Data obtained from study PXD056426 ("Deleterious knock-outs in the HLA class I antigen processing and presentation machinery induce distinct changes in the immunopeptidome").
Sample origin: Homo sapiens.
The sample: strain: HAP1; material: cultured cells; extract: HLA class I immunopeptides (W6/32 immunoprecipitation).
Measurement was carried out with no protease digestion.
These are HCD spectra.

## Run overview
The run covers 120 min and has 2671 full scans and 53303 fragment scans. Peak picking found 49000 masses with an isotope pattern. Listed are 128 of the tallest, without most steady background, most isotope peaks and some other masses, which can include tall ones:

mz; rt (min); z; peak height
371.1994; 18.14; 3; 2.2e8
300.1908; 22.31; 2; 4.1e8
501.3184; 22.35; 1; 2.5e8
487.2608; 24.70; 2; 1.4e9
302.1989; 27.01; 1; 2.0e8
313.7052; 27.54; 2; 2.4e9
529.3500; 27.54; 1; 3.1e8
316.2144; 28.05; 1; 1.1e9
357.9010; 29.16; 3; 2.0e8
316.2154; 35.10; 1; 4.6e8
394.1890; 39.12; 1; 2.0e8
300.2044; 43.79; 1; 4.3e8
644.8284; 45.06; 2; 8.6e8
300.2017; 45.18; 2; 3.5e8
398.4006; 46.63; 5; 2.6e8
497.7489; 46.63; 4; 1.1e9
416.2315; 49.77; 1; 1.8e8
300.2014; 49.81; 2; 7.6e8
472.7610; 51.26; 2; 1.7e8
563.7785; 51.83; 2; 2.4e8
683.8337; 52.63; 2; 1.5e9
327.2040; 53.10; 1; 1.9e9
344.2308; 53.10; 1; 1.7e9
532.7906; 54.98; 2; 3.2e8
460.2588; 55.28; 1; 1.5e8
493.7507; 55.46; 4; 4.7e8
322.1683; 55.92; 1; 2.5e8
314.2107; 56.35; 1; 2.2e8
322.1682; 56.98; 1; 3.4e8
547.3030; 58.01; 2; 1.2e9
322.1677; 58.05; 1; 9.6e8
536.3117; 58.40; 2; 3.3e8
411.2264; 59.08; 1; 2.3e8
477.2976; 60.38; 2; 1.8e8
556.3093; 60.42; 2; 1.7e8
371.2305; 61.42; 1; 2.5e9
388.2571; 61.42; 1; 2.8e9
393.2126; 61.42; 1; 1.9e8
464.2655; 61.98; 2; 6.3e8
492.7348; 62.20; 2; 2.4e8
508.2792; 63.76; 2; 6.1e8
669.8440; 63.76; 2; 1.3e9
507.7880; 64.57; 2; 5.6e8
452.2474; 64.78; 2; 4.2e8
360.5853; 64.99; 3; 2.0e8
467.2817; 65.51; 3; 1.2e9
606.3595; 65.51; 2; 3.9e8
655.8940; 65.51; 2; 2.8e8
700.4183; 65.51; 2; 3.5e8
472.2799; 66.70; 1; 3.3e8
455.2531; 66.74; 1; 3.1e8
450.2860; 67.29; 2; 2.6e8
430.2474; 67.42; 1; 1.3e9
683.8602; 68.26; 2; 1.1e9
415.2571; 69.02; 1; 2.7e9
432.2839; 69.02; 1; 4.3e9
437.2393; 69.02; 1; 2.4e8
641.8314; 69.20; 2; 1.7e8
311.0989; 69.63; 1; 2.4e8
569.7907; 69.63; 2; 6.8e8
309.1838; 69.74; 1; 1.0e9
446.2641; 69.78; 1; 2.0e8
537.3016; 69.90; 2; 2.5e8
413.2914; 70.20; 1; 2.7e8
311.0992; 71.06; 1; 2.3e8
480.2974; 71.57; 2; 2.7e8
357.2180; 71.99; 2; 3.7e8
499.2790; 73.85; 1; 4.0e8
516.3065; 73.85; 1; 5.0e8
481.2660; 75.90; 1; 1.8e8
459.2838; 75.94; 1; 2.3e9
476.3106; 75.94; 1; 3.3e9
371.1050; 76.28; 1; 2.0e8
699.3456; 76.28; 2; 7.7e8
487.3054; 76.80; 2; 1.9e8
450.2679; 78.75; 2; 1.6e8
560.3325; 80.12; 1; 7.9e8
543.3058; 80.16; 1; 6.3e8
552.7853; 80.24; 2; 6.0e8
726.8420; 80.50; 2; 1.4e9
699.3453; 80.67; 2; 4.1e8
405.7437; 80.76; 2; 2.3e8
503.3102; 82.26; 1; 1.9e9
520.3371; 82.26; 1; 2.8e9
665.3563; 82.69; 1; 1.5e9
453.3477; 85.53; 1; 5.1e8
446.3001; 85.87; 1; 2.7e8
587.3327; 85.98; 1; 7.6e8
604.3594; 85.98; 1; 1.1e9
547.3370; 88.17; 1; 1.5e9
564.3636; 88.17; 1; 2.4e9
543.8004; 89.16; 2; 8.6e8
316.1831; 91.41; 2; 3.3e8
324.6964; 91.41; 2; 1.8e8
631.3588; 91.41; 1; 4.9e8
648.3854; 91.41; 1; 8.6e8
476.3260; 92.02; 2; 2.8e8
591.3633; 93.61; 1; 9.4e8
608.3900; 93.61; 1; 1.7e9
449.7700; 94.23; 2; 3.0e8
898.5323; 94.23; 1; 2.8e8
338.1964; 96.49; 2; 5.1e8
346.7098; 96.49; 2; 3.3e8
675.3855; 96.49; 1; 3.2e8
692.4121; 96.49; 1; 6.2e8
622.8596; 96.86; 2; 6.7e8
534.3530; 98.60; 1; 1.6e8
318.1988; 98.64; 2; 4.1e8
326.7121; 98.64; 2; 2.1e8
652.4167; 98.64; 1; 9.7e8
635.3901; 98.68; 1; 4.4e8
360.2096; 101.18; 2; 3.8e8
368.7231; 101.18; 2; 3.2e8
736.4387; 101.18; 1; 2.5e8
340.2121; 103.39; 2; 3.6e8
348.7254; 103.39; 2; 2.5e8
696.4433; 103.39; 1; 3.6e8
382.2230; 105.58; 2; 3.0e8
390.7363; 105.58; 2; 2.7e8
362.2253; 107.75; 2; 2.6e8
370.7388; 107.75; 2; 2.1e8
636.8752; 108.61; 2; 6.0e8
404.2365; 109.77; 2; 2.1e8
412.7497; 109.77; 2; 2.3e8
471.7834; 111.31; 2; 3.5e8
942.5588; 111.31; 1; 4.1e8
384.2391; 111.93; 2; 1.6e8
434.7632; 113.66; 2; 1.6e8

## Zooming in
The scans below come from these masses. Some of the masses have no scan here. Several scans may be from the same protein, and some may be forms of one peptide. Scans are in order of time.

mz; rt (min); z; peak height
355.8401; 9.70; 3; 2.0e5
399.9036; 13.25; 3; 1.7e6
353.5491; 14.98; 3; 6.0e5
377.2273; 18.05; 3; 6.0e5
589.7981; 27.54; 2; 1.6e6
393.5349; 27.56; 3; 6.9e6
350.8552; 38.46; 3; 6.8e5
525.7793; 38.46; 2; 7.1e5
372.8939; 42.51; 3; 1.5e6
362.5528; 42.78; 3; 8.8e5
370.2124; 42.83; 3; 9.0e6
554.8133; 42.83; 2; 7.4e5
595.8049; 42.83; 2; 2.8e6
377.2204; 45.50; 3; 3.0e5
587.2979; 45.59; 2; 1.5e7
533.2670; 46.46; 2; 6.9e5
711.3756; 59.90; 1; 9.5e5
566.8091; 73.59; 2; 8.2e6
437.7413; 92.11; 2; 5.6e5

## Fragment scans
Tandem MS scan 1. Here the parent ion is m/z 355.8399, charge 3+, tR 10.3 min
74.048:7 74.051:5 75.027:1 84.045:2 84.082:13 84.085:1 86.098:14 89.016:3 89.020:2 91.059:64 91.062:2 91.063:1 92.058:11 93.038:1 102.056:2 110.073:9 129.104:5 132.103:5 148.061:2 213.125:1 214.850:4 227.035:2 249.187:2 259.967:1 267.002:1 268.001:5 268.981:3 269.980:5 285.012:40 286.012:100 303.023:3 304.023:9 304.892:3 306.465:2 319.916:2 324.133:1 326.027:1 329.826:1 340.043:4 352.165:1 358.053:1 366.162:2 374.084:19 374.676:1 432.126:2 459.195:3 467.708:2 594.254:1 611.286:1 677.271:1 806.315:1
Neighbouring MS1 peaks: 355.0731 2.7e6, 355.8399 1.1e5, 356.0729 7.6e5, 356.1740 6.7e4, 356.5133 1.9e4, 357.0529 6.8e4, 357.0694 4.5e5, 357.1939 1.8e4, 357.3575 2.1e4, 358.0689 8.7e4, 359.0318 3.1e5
Putative peptide: KESEHHADL
Match confidence: 90%
Competing matches: none found
Marked peaks:
y1 132.10
b5 611.29
b6++ 374.68
b8++ 467.71
y6-H2O++ 352.17
b5-NH3 594.25
b6-NH3++ 366.16
b8-NH3++ 459.20
immonium E-H2O 84.05
immonium K-NH3 84.08
immonium L/I 86.10
immonium E 102.06
immonium H 110.07

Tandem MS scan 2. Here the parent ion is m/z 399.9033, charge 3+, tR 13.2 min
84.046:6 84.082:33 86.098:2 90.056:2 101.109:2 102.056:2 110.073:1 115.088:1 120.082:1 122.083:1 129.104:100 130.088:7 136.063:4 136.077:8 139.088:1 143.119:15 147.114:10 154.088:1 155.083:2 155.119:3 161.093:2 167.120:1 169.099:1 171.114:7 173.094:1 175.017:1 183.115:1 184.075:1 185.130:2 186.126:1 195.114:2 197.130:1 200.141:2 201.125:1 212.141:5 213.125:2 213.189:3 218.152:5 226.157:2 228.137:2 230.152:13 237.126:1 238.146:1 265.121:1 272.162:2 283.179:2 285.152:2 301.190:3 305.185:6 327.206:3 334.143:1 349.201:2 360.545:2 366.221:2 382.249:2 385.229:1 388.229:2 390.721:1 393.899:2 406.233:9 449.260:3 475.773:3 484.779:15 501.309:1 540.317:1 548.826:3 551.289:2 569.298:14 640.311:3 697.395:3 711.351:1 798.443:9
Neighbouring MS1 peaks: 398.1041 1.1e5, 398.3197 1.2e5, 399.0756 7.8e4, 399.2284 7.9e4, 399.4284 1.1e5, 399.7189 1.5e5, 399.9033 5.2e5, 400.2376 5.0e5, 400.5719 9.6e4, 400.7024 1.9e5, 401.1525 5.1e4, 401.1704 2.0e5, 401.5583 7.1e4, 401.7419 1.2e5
Putative peptide: TKAVTKYTSAK
Match confidence: 99%
Competing matches: none found
Marked peaks:
y1 147.11
y2 218.15
y3 305.19
y4 406.23
y5 569.30
y5++ 285.15
y6 697.40
y6++ 349.20
y7 798.44
y8++ 449.26
y9++ 484.78
y10++ 548.83
y10+++ 366.22
b2 230.15
b3 301.19
b5 501.31
y1-H2O 129.10
y1-NH3 130.09
y2-H2O 200.14
y2-NH3 201.13
y4-H2O 388.23
y5-H2O 551.29
y7-H2O++ 390.72
y9-H2O++ 475.77
y10-NH3++ 540.32
b2-H2O 212.14
b2-NH3 213.13
b3-H2O 283.18
b4-H2O 382.25
parent-H2O+++ 393.90
internal-AVT 272.16
immonium K-NH3 84.08
immonium K 101.11
immonium Y 136.08

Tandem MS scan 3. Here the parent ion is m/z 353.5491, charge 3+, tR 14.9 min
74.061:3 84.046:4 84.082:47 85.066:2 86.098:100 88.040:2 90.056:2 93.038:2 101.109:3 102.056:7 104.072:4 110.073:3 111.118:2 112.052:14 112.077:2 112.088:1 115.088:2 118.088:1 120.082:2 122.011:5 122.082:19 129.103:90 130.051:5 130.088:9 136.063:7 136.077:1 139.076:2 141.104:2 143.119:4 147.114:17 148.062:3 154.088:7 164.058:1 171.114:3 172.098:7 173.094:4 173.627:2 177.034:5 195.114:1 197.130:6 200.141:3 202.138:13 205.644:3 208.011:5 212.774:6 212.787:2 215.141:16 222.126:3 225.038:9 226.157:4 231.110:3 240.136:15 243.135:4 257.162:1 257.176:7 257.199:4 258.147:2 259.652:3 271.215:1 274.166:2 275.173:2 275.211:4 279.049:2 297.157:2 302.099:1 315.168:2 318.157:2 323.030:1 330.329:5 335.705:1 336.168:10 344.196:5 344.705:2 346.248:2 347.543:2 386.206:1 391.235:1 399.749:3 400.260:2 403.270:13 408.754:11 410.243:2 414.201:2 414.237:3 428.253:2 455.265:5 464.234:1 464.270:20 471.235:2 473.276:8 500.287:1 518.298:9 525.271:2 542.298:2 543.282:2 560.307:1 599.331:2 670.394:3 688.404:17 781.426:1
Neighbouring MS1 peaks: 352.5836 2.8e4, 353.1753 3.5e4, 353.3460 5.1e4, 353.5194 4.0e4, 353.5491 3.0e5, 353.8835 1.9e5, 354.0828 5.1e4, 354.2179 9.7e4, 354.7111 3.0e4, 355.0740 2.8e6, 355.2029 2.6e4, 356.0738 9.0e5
Putative peptide: LEKGLDGAKK
Match confidence: 99%
Competing matches: none found
Marked peaks:
y1 147.11
y1++ 74.06
y2 275.21
y3 346.25
y3++ 173.63
y4 403.27
y4++ 202.14
y5 518.30
y5++ 259.65
y7 688.40
y7++ 344.71
y8++ 408.75
y9++ 473.28
b2 243.14
b4 428.25
y1-H2O 129.10
y1-NH3 130.09
y2-H2O 257.20
y5-H2O 500.29
y7-H2O 670.39
y8-H2O++ 399.75
y9-H2O++ 464.27
b4-H2O 410.24
a2 215.14
a4 400.26
parent-H2O+++ 347.54
internal-GAK 257.16
internal-EKG-H2O 297.16
internal-EKG 315.17
internal-KGLD 414.24
immonium E-H2O 84.05
immonium K-NH3 84.08
immonium L/I 86.10
immonium D 88.04
immonium K 101.11
immonium E 102.06

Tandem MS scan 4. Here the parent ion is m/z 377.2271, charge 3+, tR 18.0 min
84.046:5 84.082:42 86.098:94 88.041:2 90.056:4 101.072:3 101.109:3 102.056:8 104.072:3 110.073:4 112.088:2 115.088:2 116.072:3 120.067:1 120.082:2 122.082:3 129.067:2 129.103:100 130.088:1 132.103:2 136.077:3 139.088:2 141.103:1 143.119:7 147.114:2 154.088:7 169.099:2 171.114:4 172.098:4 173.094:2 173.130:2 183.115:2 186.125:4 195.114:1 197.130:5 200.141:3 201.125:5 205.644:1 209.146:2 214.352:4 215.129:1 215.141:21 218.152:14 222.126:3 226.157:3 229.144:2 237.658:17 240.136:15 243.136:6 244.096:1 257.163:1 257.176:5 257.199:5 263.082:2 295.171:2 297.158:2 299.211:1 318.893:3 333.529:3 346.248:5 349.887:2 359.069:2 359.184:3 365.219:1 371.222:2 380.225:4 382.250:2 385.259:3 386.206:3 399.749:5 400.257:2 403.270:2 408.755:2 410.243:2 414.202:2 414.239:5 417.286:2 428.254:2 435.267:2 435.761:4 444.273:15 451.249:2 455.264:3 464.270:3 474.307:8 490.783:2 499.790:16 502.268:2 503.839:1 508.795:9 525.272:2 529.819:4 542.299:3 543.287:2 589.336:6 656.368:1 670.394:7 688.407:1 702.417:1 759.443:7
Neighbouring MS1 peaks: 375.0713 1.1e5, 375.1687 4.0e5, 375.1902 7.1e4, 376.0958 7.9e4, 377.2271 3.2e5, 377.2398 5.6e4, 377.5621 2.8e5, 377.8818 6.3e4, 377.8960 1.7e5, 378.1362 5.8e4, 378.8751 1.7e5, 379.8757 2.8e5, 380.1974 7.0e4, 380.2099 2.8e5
Against scan 3, this peptide measures about 71.03 Da heavier. Shared peaks include that scan's b2 and b4. Moved by the same mass, divided by the ion's charge: that scan's y1 to 218.15 (y2 here), y2 to 346.25 (y3 here), y3 to 417.29 (y4 here), y3++ to 209.15 (y4++ here), y4 to 474.31 (y5 here).
Putative peptide: LEKGLDGAKKA
Match confidence: 99%
Competing matches: none found
Marked peaks:
y1 90.06
y2 218.15
y3 346.25
y4 417.29
y4++ 209.15
y5 474.31
y5++ 237.66
y6 589.34
y6++ 295.17
y7 702.42
y8 759.44
y8++ 380.23
y9++ 444.27
y10++ 508.80
b2 243.14
b4 428.25
b6 656.37
y2-H2O 200.14
y2-NH3 201.13
y4-NH3 400.26
y5-NH3++ 229.14
y9-H2O++ 435.27
y9-NH3++ 435.76
y10-H2O++ 499.79
b4-H2O 410.24
a2 215.14
internal-GA-CO 101.07
internal-GA 129.07
internal-GL-CO 143.12
internal-GL 171.11
internal-KG 186.13
internal-DGA 244.10
internal-GAK 257.16
internal-KK 257.20
internal-KGL 299.21
internal-GAKK 385.26
internal-KGLD 414.24
immonium E-H2O 84.05
immonium K-NH3 84.08
immonium L/I 86.10
immonium D 88.04
immonium K 101.11
immonium E 102.06

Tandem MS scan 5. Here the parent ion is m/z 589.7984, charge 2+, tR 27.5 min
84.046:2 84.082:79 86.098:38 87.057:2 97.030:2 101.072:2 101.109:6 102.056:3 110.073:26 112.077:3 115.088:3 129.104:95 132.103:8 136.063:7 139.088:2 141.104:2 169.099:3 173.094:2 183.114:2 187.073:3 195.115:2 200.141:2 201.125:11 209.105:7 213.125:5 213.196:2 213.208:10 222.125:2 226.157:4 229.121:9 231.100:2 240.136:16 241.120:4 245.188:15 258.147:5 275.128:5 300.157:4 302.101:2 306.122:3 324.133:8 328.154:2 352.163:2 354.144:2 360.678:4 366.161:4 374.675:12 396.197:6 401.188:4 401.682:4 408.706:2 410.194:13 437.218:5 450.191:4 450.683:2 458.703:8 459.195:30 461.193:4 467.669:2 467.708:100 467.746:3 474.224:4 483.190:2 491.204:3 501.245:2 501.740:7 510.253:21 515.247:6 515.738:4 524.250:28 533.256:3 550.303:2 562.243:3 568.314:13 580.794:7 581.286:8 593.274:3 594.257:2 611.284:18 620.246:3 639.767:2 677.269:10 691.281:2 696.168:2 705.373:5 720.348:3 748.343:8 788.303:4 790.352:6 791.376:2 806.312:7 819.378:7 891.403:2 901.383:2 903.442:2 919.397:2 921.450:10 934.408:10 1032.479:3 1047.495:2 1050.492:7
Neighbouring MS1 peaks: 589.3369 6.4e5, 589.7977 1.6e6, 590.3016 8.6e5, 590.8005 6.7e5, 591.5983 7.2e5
Compared with scan 1, this peptide measures about 113.08 Da heavier. Shared peaks include scan 1's b5, b6++, b8++ and y1.
Putative peptide: KESEHHADLL
Match confidence: 99%
Competing matches: none found
Marked peaks:
y1 132.10
y2 245.19
y5 568.31
y6 705.37
y8 921.45
y9 1050.49
b2 258.15
b4 474.22
b5 611.28
b6 748.34
b6++ 374.68
b7 819.38
b7++ 410.19
b8 934.41
b8++ 467.71
b9 1047.50
b9++ 524.25
y5-H2O 550.30
y7-H2O++ 408.71
y8-H2O 903.44
y9-H2O 1032.48
b2-H2O 240.14
b2-NH3 241.12
b3-NH3 328.15
b5-H2O 593.27
b5-NH3 594.26
b6-NH3++ 366.16
b7-H2O++ 401.19
b7-NH3++ 401.68
b8-H2O++ 458.70
b8-NH3++ 459.20
b9-H2O++ 515.25
b9-NH3++ 515.74
a1 101.11
a6 720.35
a7 791.38
parent-H2O++ 580.79
parent-NH3++ 581.29
internal-AD 187.07
internal-DL-CO 201.13
internal-HA 209.11
internal-DL 229.12
internal-HH 275.13
internal-ADL 300.16
internal-HAD 324.13
internal-SEH 354.14
internal-HADL 437.22
internal-HHAD 461.19
internal-ESEH 483.19
internal-SEHH 491.20
immonium E-H2O 84.05
immonium K-NH3 84.08
immonium L/I 86.10
immonium E 102.06
immonium H 110.07

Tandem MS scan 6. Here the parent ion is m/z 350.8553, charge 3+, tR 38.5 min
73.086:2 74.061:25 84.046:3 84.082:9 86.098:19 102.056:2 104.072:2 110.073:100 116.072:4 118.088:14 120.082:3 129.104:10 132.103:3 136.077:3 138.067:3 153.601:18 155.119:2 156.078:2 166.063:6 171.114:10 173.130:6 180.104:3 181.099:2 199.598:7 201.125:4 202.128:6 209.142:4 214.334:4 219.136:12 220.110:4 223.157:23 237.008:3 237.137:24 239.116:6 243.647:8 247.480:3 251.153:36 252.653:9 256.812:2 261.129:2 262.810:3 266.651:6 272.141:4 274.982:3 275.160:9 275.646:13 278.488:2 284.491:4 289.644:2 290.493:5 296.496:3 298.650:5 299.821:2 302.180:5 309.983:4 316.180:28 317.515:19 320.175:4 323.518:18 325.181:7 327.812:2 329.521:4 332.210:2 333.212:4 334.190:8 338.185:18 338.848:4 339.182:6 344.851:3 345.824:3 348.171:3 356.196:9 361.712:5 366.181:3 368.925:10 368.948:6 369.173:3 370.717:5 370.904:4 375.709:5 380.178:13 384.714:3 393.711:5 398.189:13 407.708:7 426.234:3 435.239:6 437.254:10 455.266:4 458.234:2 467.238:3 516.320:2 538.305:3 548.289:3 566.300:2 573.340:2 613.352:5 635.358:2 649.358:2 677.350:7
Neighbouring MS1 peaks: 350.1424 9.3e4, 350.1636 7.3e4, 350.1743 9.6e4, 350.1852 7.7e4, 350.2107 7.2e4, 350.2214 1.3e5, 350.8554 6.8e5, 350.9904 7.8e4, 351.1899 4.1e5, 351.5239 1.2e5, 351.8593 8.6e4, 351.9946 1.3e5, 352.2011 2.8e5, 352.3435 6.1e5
Putative peptide: HIM(+15.99)PTVHTV
Match confidence: 99%
Competing matches: none found
Marked peaks:
y1 118.09
y2 219.14
y3 356.20
y4 455.27
b2 251.15
b3 398.19
b3++ 199.60
b5++ 298.65
b8++ 467.24
y2-H2O 201.13
y3-H2O 338.19
y4-H2O 437.25
y5-H2O 538.31
y6-H2O 635.36
b3-CH4SO 334.19
b3-H2O 380.18
b5-H2O++ 289.64
b6-H2O 677.35
b6-H2O++ 339.18
b7-H2O++ 407.71
b8-H2O++ 458.23
a2 223.16
parent-CH4SO+++ 329.52
parent-H2O+++ 344.85
internal-VH-CO 209.14
internal-VH 237.14
internal-HT 239.12
internal-IM(+15.99) 261.13
internal-PTVH 435.24
immonium T 74.06
immonium L/I 86.10
immonium H 110.07

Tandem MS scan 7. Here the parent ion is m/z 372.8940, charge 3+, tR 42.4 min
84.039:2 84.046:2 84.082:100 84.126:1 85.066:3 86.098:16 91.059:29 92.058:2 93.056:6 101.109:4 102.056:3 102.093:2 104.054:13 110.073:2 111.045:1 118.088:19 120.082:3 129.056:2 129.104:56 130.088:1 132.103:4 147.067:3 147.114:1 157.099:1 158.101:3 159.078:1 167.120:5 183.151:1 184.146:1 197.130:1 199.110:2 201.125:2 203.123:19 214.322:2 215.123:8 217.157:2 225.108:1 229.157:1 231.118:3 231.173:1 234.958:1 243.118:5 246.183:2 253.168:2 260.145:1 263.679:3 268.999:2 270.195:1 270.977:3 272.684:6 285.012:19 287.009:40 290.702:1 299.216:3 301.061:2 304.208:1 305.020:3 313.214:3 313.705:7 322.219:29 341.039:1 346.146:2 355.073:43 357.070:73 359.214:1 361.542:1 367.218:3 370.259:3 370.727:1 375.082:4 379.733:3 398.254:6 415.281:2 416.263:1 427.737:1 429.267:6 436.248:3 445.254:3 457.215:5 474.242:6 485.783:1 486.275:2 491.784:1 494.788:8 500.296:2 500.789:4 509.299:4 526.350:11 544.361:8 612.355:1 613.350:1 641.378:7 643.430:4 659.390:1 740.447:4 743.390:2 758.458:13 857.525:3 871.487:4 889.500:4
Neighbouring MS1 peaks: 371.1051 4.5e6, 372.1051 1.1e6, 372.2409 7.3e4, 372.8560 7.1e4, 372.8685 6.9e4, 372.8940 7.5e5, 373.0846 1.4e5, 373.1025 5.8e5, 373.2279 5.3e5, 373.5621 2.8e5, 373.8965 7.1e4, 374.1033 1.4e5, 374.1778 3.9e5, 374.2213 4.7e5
Putative peptide: KMVDLRGAKV
Match confidence: 99%
Competing matches: none found
Marked peaks:
y1 118.09
y2 246.18
y6 643.43
y6++ 322.22
y7 758.46
y7++ 379.73
y8 857.53
y8++ 429.27
y9++ 494.79
b2 260.15
b3 359.21
b4 474.24
b8 871.49
b8++ 436.25
b9++ 500.30
y2-NH3 229.16
y3-H2O 299.22
y6-NH3++ 313.71
y7-H2O 740.45
y7-H2O++ 370.73
y9-H2O++ 485.78
y9-NH3++ 486.28
b2-NH3 243.12
b4-NH3 457.22
b8-NH3++ 427.74
b9-NH3++ 491.78
a1 101.11
parent-NH3+++ 367.22
internal-MVD 346.15
internal-LRGA 398.25
immonium K-NH3 84.08
immonium L/I 86.10
immonium M 104.05

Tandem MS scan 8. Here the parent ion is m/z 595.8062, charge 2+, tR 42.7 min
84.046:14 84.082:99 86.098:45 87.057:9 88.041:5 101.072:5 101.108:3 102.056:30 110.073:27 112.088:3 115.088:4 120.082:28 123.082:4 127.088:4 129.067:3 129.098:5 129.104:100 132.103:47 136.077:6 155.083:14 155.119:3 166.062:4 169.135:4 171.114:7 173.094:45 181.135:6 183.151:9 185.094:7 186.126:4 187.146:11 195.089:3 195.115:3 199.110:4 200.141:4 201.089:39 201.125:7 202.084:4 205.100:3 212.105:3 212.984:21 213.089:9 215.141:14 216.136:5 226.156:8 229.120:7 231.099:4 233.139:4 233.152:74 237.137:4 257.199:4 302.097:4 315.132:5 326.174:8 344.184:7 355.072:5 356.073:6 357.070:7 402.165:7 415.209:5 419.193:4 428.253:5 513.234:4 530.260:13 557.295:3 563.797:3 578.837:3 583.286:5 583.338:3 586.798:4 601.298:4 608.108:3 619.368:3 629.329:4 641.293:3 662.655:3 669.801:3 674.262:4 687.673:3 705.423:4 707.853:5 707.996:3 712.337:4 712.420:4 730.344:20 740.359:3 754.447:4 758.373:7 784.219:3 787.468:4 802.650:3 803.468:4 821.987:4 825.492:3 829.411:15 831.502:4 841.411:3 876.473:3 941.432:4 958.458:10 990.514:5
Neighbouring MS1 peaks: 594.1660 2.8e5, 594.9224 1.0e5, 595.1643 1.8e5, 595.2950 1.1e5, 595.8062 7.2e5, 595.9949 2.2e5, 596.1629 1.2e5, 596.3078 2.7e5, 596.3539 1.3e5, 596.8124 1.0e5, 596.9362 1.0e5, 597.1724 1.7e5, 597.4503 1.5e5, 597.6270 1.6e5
Putative peptide: AENSKAEVETL
Match confidence: 99%
Competing matches: none found
Marked peaks:
y1 132.10
y2 233.15
y8 876.47
y9 990.51
b2 201.09
b3 315.13
b4 402.17
b5 530.26
b6 601.30
b7 730.34
b8 829.41
b8++ 415.21
b9 958.46
y2-H2O 215.14
y3-H2O 344.18
b5-NH3 513.23
b6-H2O 583.29
b7-H2O 712.34
b9-NH3 941.43
a2 173.09
parent-H2O++ 586.80
internal-KAEV 428.25
immonium E-H2O 84.05
immonium K-NH3 84.08
immonium L/I 86.10
immonium N 87.06
immonium K 101.11
immonium E 102.06

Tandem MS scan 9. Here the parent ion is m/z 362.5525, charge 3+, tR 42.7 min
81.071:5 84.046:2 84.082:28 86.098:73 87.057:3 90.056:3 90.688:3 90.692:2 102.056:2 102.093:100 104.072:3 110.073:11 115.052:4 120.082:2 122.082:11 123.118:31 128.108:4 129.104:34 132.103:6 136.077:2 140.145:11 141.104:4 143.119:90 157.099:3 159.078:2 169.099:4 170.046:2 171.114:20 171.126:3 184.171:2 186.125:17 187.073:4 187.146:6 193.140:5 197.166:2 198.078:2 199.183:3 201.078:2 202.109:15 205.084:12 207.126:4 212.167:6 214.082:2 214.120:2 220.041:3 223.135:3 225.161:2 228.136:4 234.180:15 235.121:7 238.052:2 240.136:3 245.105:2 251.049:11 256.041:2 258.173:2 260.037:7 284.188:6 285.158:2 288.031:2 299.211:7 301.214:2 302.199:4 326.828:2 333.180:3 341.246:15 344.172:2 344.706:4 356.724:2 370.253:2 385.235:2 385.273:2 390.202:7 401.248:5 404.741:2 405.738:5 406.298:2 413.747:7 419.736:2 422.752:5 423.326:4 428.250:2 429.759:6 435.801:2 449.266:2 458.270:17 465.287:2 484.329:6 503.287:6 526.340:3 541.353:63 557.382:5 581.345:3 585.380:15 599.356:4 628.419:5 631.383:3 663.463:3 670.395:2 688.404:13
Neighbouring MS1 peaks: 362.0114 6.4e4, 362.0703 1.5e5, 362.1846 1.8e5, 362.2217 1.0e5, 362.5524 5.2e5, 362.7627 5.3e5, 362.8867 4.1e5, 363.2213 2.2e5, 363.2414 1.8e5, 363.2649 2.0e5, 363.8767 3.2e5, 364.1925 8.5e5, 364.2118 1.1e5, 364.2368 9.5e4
Putative peptide: AVGGLGKLGKDA
Match confidence: 99%
Competing matches: none found
Marked peaks:
y1 90.06
y2 205.08
y3 333.18
y4 390.20
y5 503.29
y6 631.38
y7 688.40
y7++ 344.71
y8++ 401.25
y9++ 429.76
y10++ 458.27
b2 171.11
b3 228.14
b4 285.16
y2-H2O 187.07
y7-H2O 670.40
y10-H2O++ 449.27
a2 143.12
internal-VGG 214.12
internal-LGK 299.21
immonium K-NH3 84.08
immonium L/I 86.10

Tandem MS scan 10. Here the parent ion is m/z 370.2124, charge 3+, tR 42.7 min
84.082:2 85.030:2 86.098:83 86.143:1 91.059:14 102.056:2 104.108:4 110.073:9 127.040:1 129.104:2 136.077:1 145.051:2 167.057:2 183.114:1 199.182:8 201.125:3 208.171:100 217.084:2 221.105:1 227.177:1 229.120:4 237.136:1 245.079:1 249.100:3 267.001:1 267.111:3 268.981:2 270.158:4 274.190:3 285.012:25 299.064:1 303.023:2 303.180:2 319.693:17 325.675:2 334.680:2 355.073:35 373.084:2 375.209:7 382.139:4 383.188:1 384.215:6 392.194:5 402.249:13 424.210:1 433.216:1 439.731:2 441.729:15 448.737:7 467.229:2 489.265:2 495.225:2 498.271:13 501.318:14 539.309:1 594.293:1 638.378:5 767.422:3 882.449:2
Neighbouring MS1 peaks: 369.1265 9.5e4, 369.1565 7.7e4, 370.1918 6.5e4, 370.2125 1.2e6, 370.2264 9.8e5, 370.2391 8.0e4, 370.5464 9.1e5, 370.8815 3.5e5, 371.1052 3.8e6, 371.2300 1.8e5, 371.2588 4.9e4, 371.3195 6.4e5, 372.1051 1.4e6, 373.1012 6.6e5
Putative peptide: ILDEHVQRV
Match confidence: 99%
Competing matches: none found
Marked peaks:
y2 274.19
y3 402.25
y4 501.32
y5 638.38
y5++ 319.69
y6 767.42
y6++ 384.22
y7 882.45
y7++ 441.73
y8++ 498.27
b2 227.18
y6-H2O++ 375.21
y7-NH3++ 433.22
y8-H2O++ 489.27
a2 199.18
internal-LD-CO 201.13
internal-DE-CO 217.08
internal-LD 229.12
internal-HV 237.14
internal-DE 245.08
internal-EH-H2O 249.10
internal-EH 267.11
internal-DEH 382.14
internal-LDEH 495.23
immonium L/I 86.10
immonium E 102.06
immonium H 110.07

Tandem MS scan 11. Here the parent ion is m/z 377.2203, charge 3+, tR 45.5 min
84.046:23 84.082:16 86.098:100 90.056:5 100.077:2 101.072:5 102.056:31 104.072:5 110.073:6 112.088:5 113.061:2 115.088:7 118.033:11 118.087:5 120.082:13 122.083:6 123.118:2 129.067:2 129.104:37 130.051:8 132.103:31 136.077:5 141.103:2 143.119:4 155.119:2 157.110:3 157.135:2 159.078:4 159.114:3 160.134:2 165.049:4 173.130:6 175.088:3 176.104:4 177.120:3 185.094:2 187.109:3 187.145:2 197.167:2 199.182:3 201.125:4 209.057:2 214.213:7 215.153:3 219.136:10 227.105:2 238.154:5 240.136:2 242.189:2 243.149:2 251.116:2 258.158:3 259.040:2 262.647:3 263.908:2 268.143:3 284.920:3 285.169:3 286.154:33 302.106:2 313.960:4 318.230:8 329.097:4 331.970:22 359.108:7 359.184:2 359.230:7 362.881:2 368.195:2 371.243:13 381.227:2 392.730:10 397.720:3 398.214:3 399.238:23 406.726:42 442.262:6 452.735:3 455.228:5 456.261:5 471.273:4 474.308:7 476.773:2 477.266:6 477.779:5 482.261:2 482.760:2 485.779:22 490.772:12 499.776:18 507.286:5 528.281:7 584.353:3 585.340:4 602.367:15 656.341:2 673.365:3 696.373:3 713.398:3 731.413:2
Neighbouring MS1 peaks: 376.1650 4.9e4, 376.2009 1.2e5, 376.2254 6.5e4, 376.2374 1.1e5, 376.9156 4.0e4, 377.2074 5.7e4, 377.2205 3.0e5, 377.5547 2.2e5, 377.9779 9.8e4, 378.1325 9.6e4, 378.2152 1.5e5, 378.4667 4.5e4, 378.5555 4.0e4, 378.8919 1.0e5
Putative peptide: RELEQRVSL
Match confidence: 99%
Competing matches: none found
Marked peaks:
y1 132.10
y2 219.14
y4 474.31
y5 602.37
y6 731.41
b2 286.15
b3 399.24
b4 528.28
b5 656.34
b6++ 406.73
b7++ 456.26
b8++ 499.78
y2-H2O 201.13
y5-H2O 584.35
y5-NH3 585.34
y6-H2O 713.40
b2-H2O 268.14
b3-H2O 381.23
b6-H2O++ 397.72
b6-NH3++ 398.21
b8-H2O++ 490.77
a2 258.16
a3 371.24
internal-VS-CO 159.11
internal-VS 187.11
internal-QR 285.17
internal-QRVS 471.27
immonium E-H2O 84.05
immonium L/I 86.10
immonium Q 101.07
immonium E 102.06
immonium R-NH3 112.09

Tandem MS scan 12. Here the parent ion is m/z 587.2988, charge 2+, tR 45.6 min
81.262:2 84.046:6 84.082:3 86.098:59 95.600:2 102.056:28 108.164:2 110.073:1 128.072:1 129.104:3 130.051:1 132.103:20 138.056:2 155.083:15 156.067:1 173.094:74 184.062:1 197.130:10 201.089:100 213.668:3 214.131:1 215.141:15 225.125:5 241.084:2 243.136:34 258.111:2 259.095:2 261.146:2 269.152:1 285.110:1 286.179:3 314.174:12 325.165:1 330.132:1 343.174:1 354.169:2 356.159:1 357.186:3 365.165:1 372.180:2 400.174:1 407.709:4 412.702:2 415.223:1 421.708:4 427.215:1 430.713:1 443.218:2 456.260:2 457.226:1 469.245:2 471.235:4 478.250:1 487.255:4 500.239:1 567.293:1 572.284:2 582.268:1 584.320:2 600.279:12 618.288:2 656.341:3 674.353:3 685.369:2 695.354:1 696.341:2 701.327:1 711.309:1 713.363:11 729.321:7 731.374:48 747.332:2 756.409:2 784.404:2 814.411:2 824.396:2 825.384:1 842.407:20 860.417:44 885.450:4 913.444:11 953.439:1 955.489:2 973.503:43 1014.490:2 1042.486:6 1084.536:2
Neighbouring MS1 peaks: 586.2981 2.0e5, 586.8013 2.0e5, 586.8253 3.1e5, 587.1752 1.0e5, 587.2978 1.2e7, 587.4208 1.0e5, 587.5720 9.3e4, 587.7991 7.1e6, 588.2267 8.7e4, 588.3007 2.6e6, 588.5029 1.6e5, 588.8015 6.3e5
Putative peptide: AELEGRQEEL
Match confidence: 99%
Competing matches: none found
Marked peaks:
y1 132.10
y2 261.15
y5 674.35
y6 731.37
y7 860.42
y7++ 430.71
y8 973.50
y8++ 487.26
b2 201.09
b3 314.17
b4 443.22
b5 500.24
b6 656.34
b7 784.40
b8 913.44
b8++ 457.23
b9 1042.49
y2-H2O 243.14
y3-H2O 372.18
y6-H2O 713.36
y6-H2O++ 357.19
y7-H2O 842.41
y7-H2O++ 421.71
y8-H2O 955.49
y8-H2O++ 478.25
y9-H2O 1084.54
a2 173.09
a3 286.18
a4 415.22
a7 756.41
a8 885.45
a9 1014.49
internal-GR 214.13
internal-EE-H2O 241.08
internal-QE 258.11
internal-EE 259.10
internal-EGR-H2O 325.17
internal-EGR 343.17
internal-LEGR 456.26
internal-EGRQ 471.24
immonium E-H2O 84.05
immonium L/I 86.10
immonium E 102.06

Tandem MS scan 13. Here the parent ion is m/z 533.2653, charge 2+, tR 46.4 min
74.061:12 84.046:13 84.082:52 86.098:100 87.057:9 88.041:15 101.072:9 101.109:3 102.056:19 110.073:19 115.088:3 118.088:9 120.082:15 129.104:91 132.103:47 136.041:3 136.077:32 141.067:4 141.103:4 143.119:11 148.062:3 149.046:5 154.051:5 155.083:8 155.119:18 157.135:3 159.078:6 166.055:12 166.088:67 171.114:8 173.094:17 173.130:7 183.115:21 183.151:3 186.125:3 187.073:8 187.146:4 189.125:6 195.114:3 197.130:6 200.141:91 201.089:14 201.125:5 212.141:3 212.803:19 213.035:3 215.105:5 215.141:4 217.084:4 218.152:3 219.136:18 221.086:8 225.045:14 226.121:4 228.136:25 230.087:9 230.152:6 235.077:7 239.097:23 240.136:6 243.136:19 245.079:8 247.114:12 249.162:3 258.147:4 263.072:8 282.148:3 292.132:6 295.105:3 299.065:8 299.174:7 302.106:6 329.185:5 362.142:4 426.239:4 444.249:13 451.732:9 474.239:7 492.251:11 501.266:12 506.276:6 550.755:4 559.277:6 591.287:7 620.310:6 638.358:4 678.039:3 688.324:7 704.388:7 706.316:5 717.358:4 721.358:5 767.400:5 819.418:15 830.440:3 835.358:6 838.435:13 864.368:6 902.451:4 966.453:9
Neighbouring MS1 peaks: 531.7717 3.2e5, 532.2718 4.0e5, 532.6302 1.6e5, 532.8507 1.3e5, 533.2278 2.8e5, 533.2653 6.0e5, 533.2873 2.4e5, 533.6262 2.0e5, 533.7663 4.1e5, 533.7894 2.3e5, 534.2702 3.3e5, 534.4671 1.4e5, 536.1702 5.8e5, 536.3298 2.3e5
Putative peptide: VM(+15.99)DTKVDEL
Match confidence: 99%
Competing matches: none found
Marked peaks:
y1 132.10
y6 704.39
y7 819.42
y8 966.45
b2 247.11
b3 362.14
b5 591.29
y2-H2O 243.14
y8-CH4SO 902.45
b2-CH4SO 183.12
parent-CH4SO++ 501.27
immonium T 74.06
immonium E-H2O 84.05
immonium K-NH3 84.08
immonium L/I 86.10
immonium D 88.04
immonium K 101.11
immonium E 102.06

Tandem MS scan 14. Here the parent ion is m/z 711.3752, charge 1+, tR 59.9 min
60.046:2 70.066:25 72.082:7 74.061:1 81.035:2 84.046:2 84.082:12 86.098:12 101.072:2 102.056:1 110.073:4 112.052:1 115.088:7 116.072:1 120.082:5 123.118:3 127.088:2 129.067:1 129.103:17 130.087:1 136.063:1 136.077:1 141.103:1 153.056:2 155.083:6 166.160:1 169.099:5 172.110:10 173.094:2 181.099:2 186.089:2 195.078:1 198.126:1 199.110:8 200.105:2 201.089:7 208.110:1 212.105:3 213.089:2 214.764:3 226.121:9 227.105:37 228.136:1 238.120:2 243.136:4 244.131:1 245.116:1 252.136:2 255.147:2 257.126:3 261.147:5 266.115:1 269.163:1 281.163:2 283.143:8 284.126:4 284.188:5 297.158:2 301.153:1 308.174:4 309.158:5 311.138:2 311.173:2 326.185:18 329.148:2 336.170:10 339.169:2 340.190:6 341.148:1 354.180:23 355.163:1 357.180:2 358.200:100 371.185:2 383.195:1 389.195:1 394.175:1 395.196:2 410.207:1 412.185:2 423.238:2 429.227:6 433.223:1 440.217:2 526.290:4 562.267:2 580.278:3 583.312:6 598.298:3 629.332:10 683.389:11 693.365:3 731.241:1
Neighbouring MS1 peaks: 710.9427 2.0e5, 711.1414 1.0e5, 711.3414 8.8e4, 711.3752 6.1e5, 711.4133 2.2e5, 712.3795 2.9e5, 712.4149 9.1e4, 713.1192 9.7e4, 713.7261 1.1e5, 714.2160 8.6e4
Putative peptide: GAGPAPEL
Match confidence: 90%
Competing matches: none found
Marked peaks:
y2 261.15
y3 358.20
y5 526.29
y6 583.31
b2 129.07
b3 186.09
b4 283.14
b5 354.18
b7 580.28
y2-H2O 243.14
y3-H2O 340.19
b5-H2O 336.17
b6-H2O 433.22
b7-H2O 562.27
a2 101.07
a4 255.15
a5 326.19
parent-H2O 693.37
internal-GP-CO 127.09
internal-PA-CO 141.10
internal-GP 155.08
internal-PA 169.10
internal-PE-CO 199.11
internal-AGP 226.12
internal-PE 227.11
internal-AGPA 297.16
internal-PAPE 395.20
immonium P 70.07
immonium E-H2O 84.05
immonium L/I 86.10
immonium E 102.06

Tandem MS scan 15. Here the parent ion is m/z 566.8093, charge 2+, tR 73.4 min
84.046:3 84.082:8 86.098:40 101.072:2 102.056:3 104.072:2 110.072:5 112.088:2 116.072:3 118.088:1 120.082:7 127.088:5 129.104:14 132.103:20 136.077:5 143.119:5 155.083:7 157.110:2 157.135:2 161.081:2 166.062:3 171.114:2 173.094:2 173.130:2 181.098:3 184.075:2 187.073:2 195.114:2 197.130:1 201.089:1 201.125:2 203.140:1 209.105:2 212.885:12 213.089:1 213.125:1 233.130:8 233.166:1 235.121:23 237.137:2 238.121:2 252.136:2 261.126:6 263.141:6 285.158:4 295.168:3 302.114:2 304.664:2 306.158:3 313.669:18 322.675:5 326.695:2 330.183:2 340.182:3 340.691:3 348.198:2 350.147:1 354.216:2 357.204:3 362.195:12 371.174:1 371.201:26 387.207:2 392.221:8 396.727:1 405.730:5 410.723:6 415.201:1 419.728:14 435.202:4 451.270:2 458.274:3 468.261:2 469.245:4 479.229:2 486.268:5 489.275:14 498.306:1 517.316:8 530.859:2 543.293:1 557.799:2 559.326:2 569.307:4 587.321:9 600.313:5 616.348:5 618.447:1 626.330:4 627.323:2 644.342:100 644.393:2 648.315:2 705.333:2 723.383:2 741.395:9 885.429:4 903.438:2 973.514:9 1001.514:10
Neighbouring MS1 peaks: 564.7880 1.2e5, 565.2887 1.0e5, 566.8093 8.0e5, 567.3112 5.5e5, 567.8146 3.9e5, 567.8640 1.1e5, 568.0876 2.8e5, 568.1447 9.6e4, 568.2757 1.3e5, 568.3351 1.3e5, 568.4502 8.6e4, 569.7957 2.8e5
Putative peptide: RESLTGPPYL
Match confidence: 99%
Competing matches: none found
Marked peaks:
y1 132.10
y2 295.17
y3 392.22
y4 489.28
b4 486.27
b5 587.32
b6 644.34
b6++ 322.68
b7 741.40
b7++ 371.20
b8++ 419.73
b9 1001.51
b4-H2O 468.26
b4-NH3 469.25
b5-H2O 569.31
b5-H2O++ 285.16
b6-H2O 626.33
b6-H2O++ 313.67
b7-H2O 723.38
b7-H2O++ 362.20
b8-H2O++ 410.72
a4 458.27
a5 559.33
a6 616.35
a9 973.51
parent-H2O++ 557.80
internal-GP-CO 127.09
internal-GP 155.08
internal-SL-CO 173.13
internal-PP 195.11
internal-SL 201.13
internal-PY-CO 233.13
internal-GPP 252.14
internal-PY 261.13
internal-GPPY 415.20
immonium E-H2O 84.05
immonium L/I 86.10
immonium E 102.06
immonium R-NH3 112.09
immonium Y 136.08
b6-H2O M+1 627.32

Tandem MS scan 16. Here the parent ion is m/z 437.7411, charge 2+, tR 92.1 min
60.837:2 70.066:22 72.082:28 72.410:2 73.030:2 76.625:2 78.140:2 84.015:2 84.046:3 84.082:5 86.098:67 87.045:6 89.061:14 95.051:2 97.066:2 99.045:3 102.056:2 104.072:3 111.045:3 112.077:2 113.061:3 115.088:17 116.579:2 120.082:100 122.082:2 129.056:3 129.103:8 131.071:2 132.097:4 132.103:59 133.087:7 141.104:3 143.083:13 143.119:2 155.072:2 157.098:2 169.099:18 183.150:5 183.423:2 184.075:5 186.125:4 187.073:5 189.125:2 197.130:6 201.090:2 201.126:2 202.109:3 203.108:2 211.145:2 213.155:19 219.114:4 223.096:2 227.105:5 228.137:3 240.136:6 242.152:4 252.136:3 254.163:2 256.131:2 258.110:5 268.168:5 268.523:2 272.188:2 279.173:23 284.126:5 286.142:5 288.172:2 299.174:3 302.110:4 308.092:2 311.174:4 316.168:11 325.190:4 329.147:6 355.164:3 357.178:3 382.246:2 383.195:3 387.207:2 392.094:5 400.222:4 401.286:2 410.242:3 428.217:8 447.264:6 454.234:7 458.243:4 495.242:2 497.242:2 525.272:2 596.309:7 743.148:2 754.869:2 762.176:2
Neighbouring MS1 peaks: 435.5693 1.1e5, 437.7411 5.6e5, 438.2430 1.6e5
Putative peptide: AAVGEPAFL
Match confidence: 99%
Competing matches: none found
Marked peaks:
y1 132.10
y2 279.17
y4 447.26
b2 143.08
b3 242.15
b4 299.17
b5 428.22
b6 525.27
b7 596.31
a2 115.09
a5 400.22
internal-VG-CO 129.10
internal-PA-CO 141.10
internal-VG 157.10
internal-PA 169.10
internal-GE 187.07
internal-AF 219.11
internal-EP 227.11
internal-AVG 228.14
internal-GEP 284.13
internal-VGE 286.14
internal-PAF 316.17
internal-GEPA 355.16
internal-AVGE 357.18
internal-VGEP 383.20
immonium P 70.07
immonium V 72.08
immonium E-H2O 84.05
immonium L/I 86.10
immonium E 102.06
immonium F 120.08

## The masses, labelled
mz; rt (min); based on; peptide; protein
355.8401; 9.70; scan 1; KESEHHADL; CENPF
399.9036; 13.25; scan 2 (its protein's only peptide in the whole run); TKAVTKYTSAK; H2BC12 (or a close relative) (rests on one peptide)
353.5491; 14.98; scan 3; LEKGLDGAKK; DCD, a contaminant
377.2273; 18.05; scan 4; LEKGLDGAKKA; DCD, a contaminant
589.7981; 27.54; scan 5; KESEHHADLL; CENPF
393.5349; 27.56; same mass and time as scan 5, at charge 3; KESEHHADLL; CENPF
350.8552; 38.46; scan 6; HIM(+15.99)PTVHTV; ADNP2
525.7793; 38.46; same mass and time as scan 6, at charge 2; HIM(+15.99)PTVHTV; ADNP2
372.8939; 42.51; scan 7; KMVDLRGAKV; DACH1
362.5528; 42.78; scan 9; AVGGLGKLGKDA; DCD, a contaminant
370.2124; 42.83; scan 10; ILDEHVQRV; AXIN1
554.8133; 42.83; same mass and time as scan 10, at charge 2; ILDEHVQRV; AXIN1
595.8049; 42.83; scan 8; AENSKAEVETL; CENPF
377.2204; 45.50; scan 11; RELEQRVSL; TAOK1
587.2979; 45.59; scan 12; AELEGRQEEL; CCDC85B
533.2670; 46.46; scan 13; VM(+15.99)DTKVDEL; CENPF
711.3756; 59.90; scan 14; GAGPAPEL; CCDC85B
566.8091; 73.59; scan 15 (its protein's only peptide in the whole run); RESLTGPPYL; NAA38 (rests on one peptide)
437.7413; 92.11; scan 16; AAVGEPAFL; CPSF1

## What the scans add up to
- Scans 1, 5, 8 and 13: 4 peptides of Centromere protein F (CENPF, P49454). These scans cover residues 2177-2187, 2325-2334 and 2831-2839 of its 3114 residues.
- Scans 3, 4 and 9: 3 peptides of Dermcidin (DCD, P81605), a common contaminant. These scans cover residues 66-87 of its 110 residues.
- Scans 12 and 14: 2 peptides of Coiled-coil domain-containing protein 85B (CCDC85B, Q15834). These scans cover residues 121-130 and 161-168 of its 202 residues.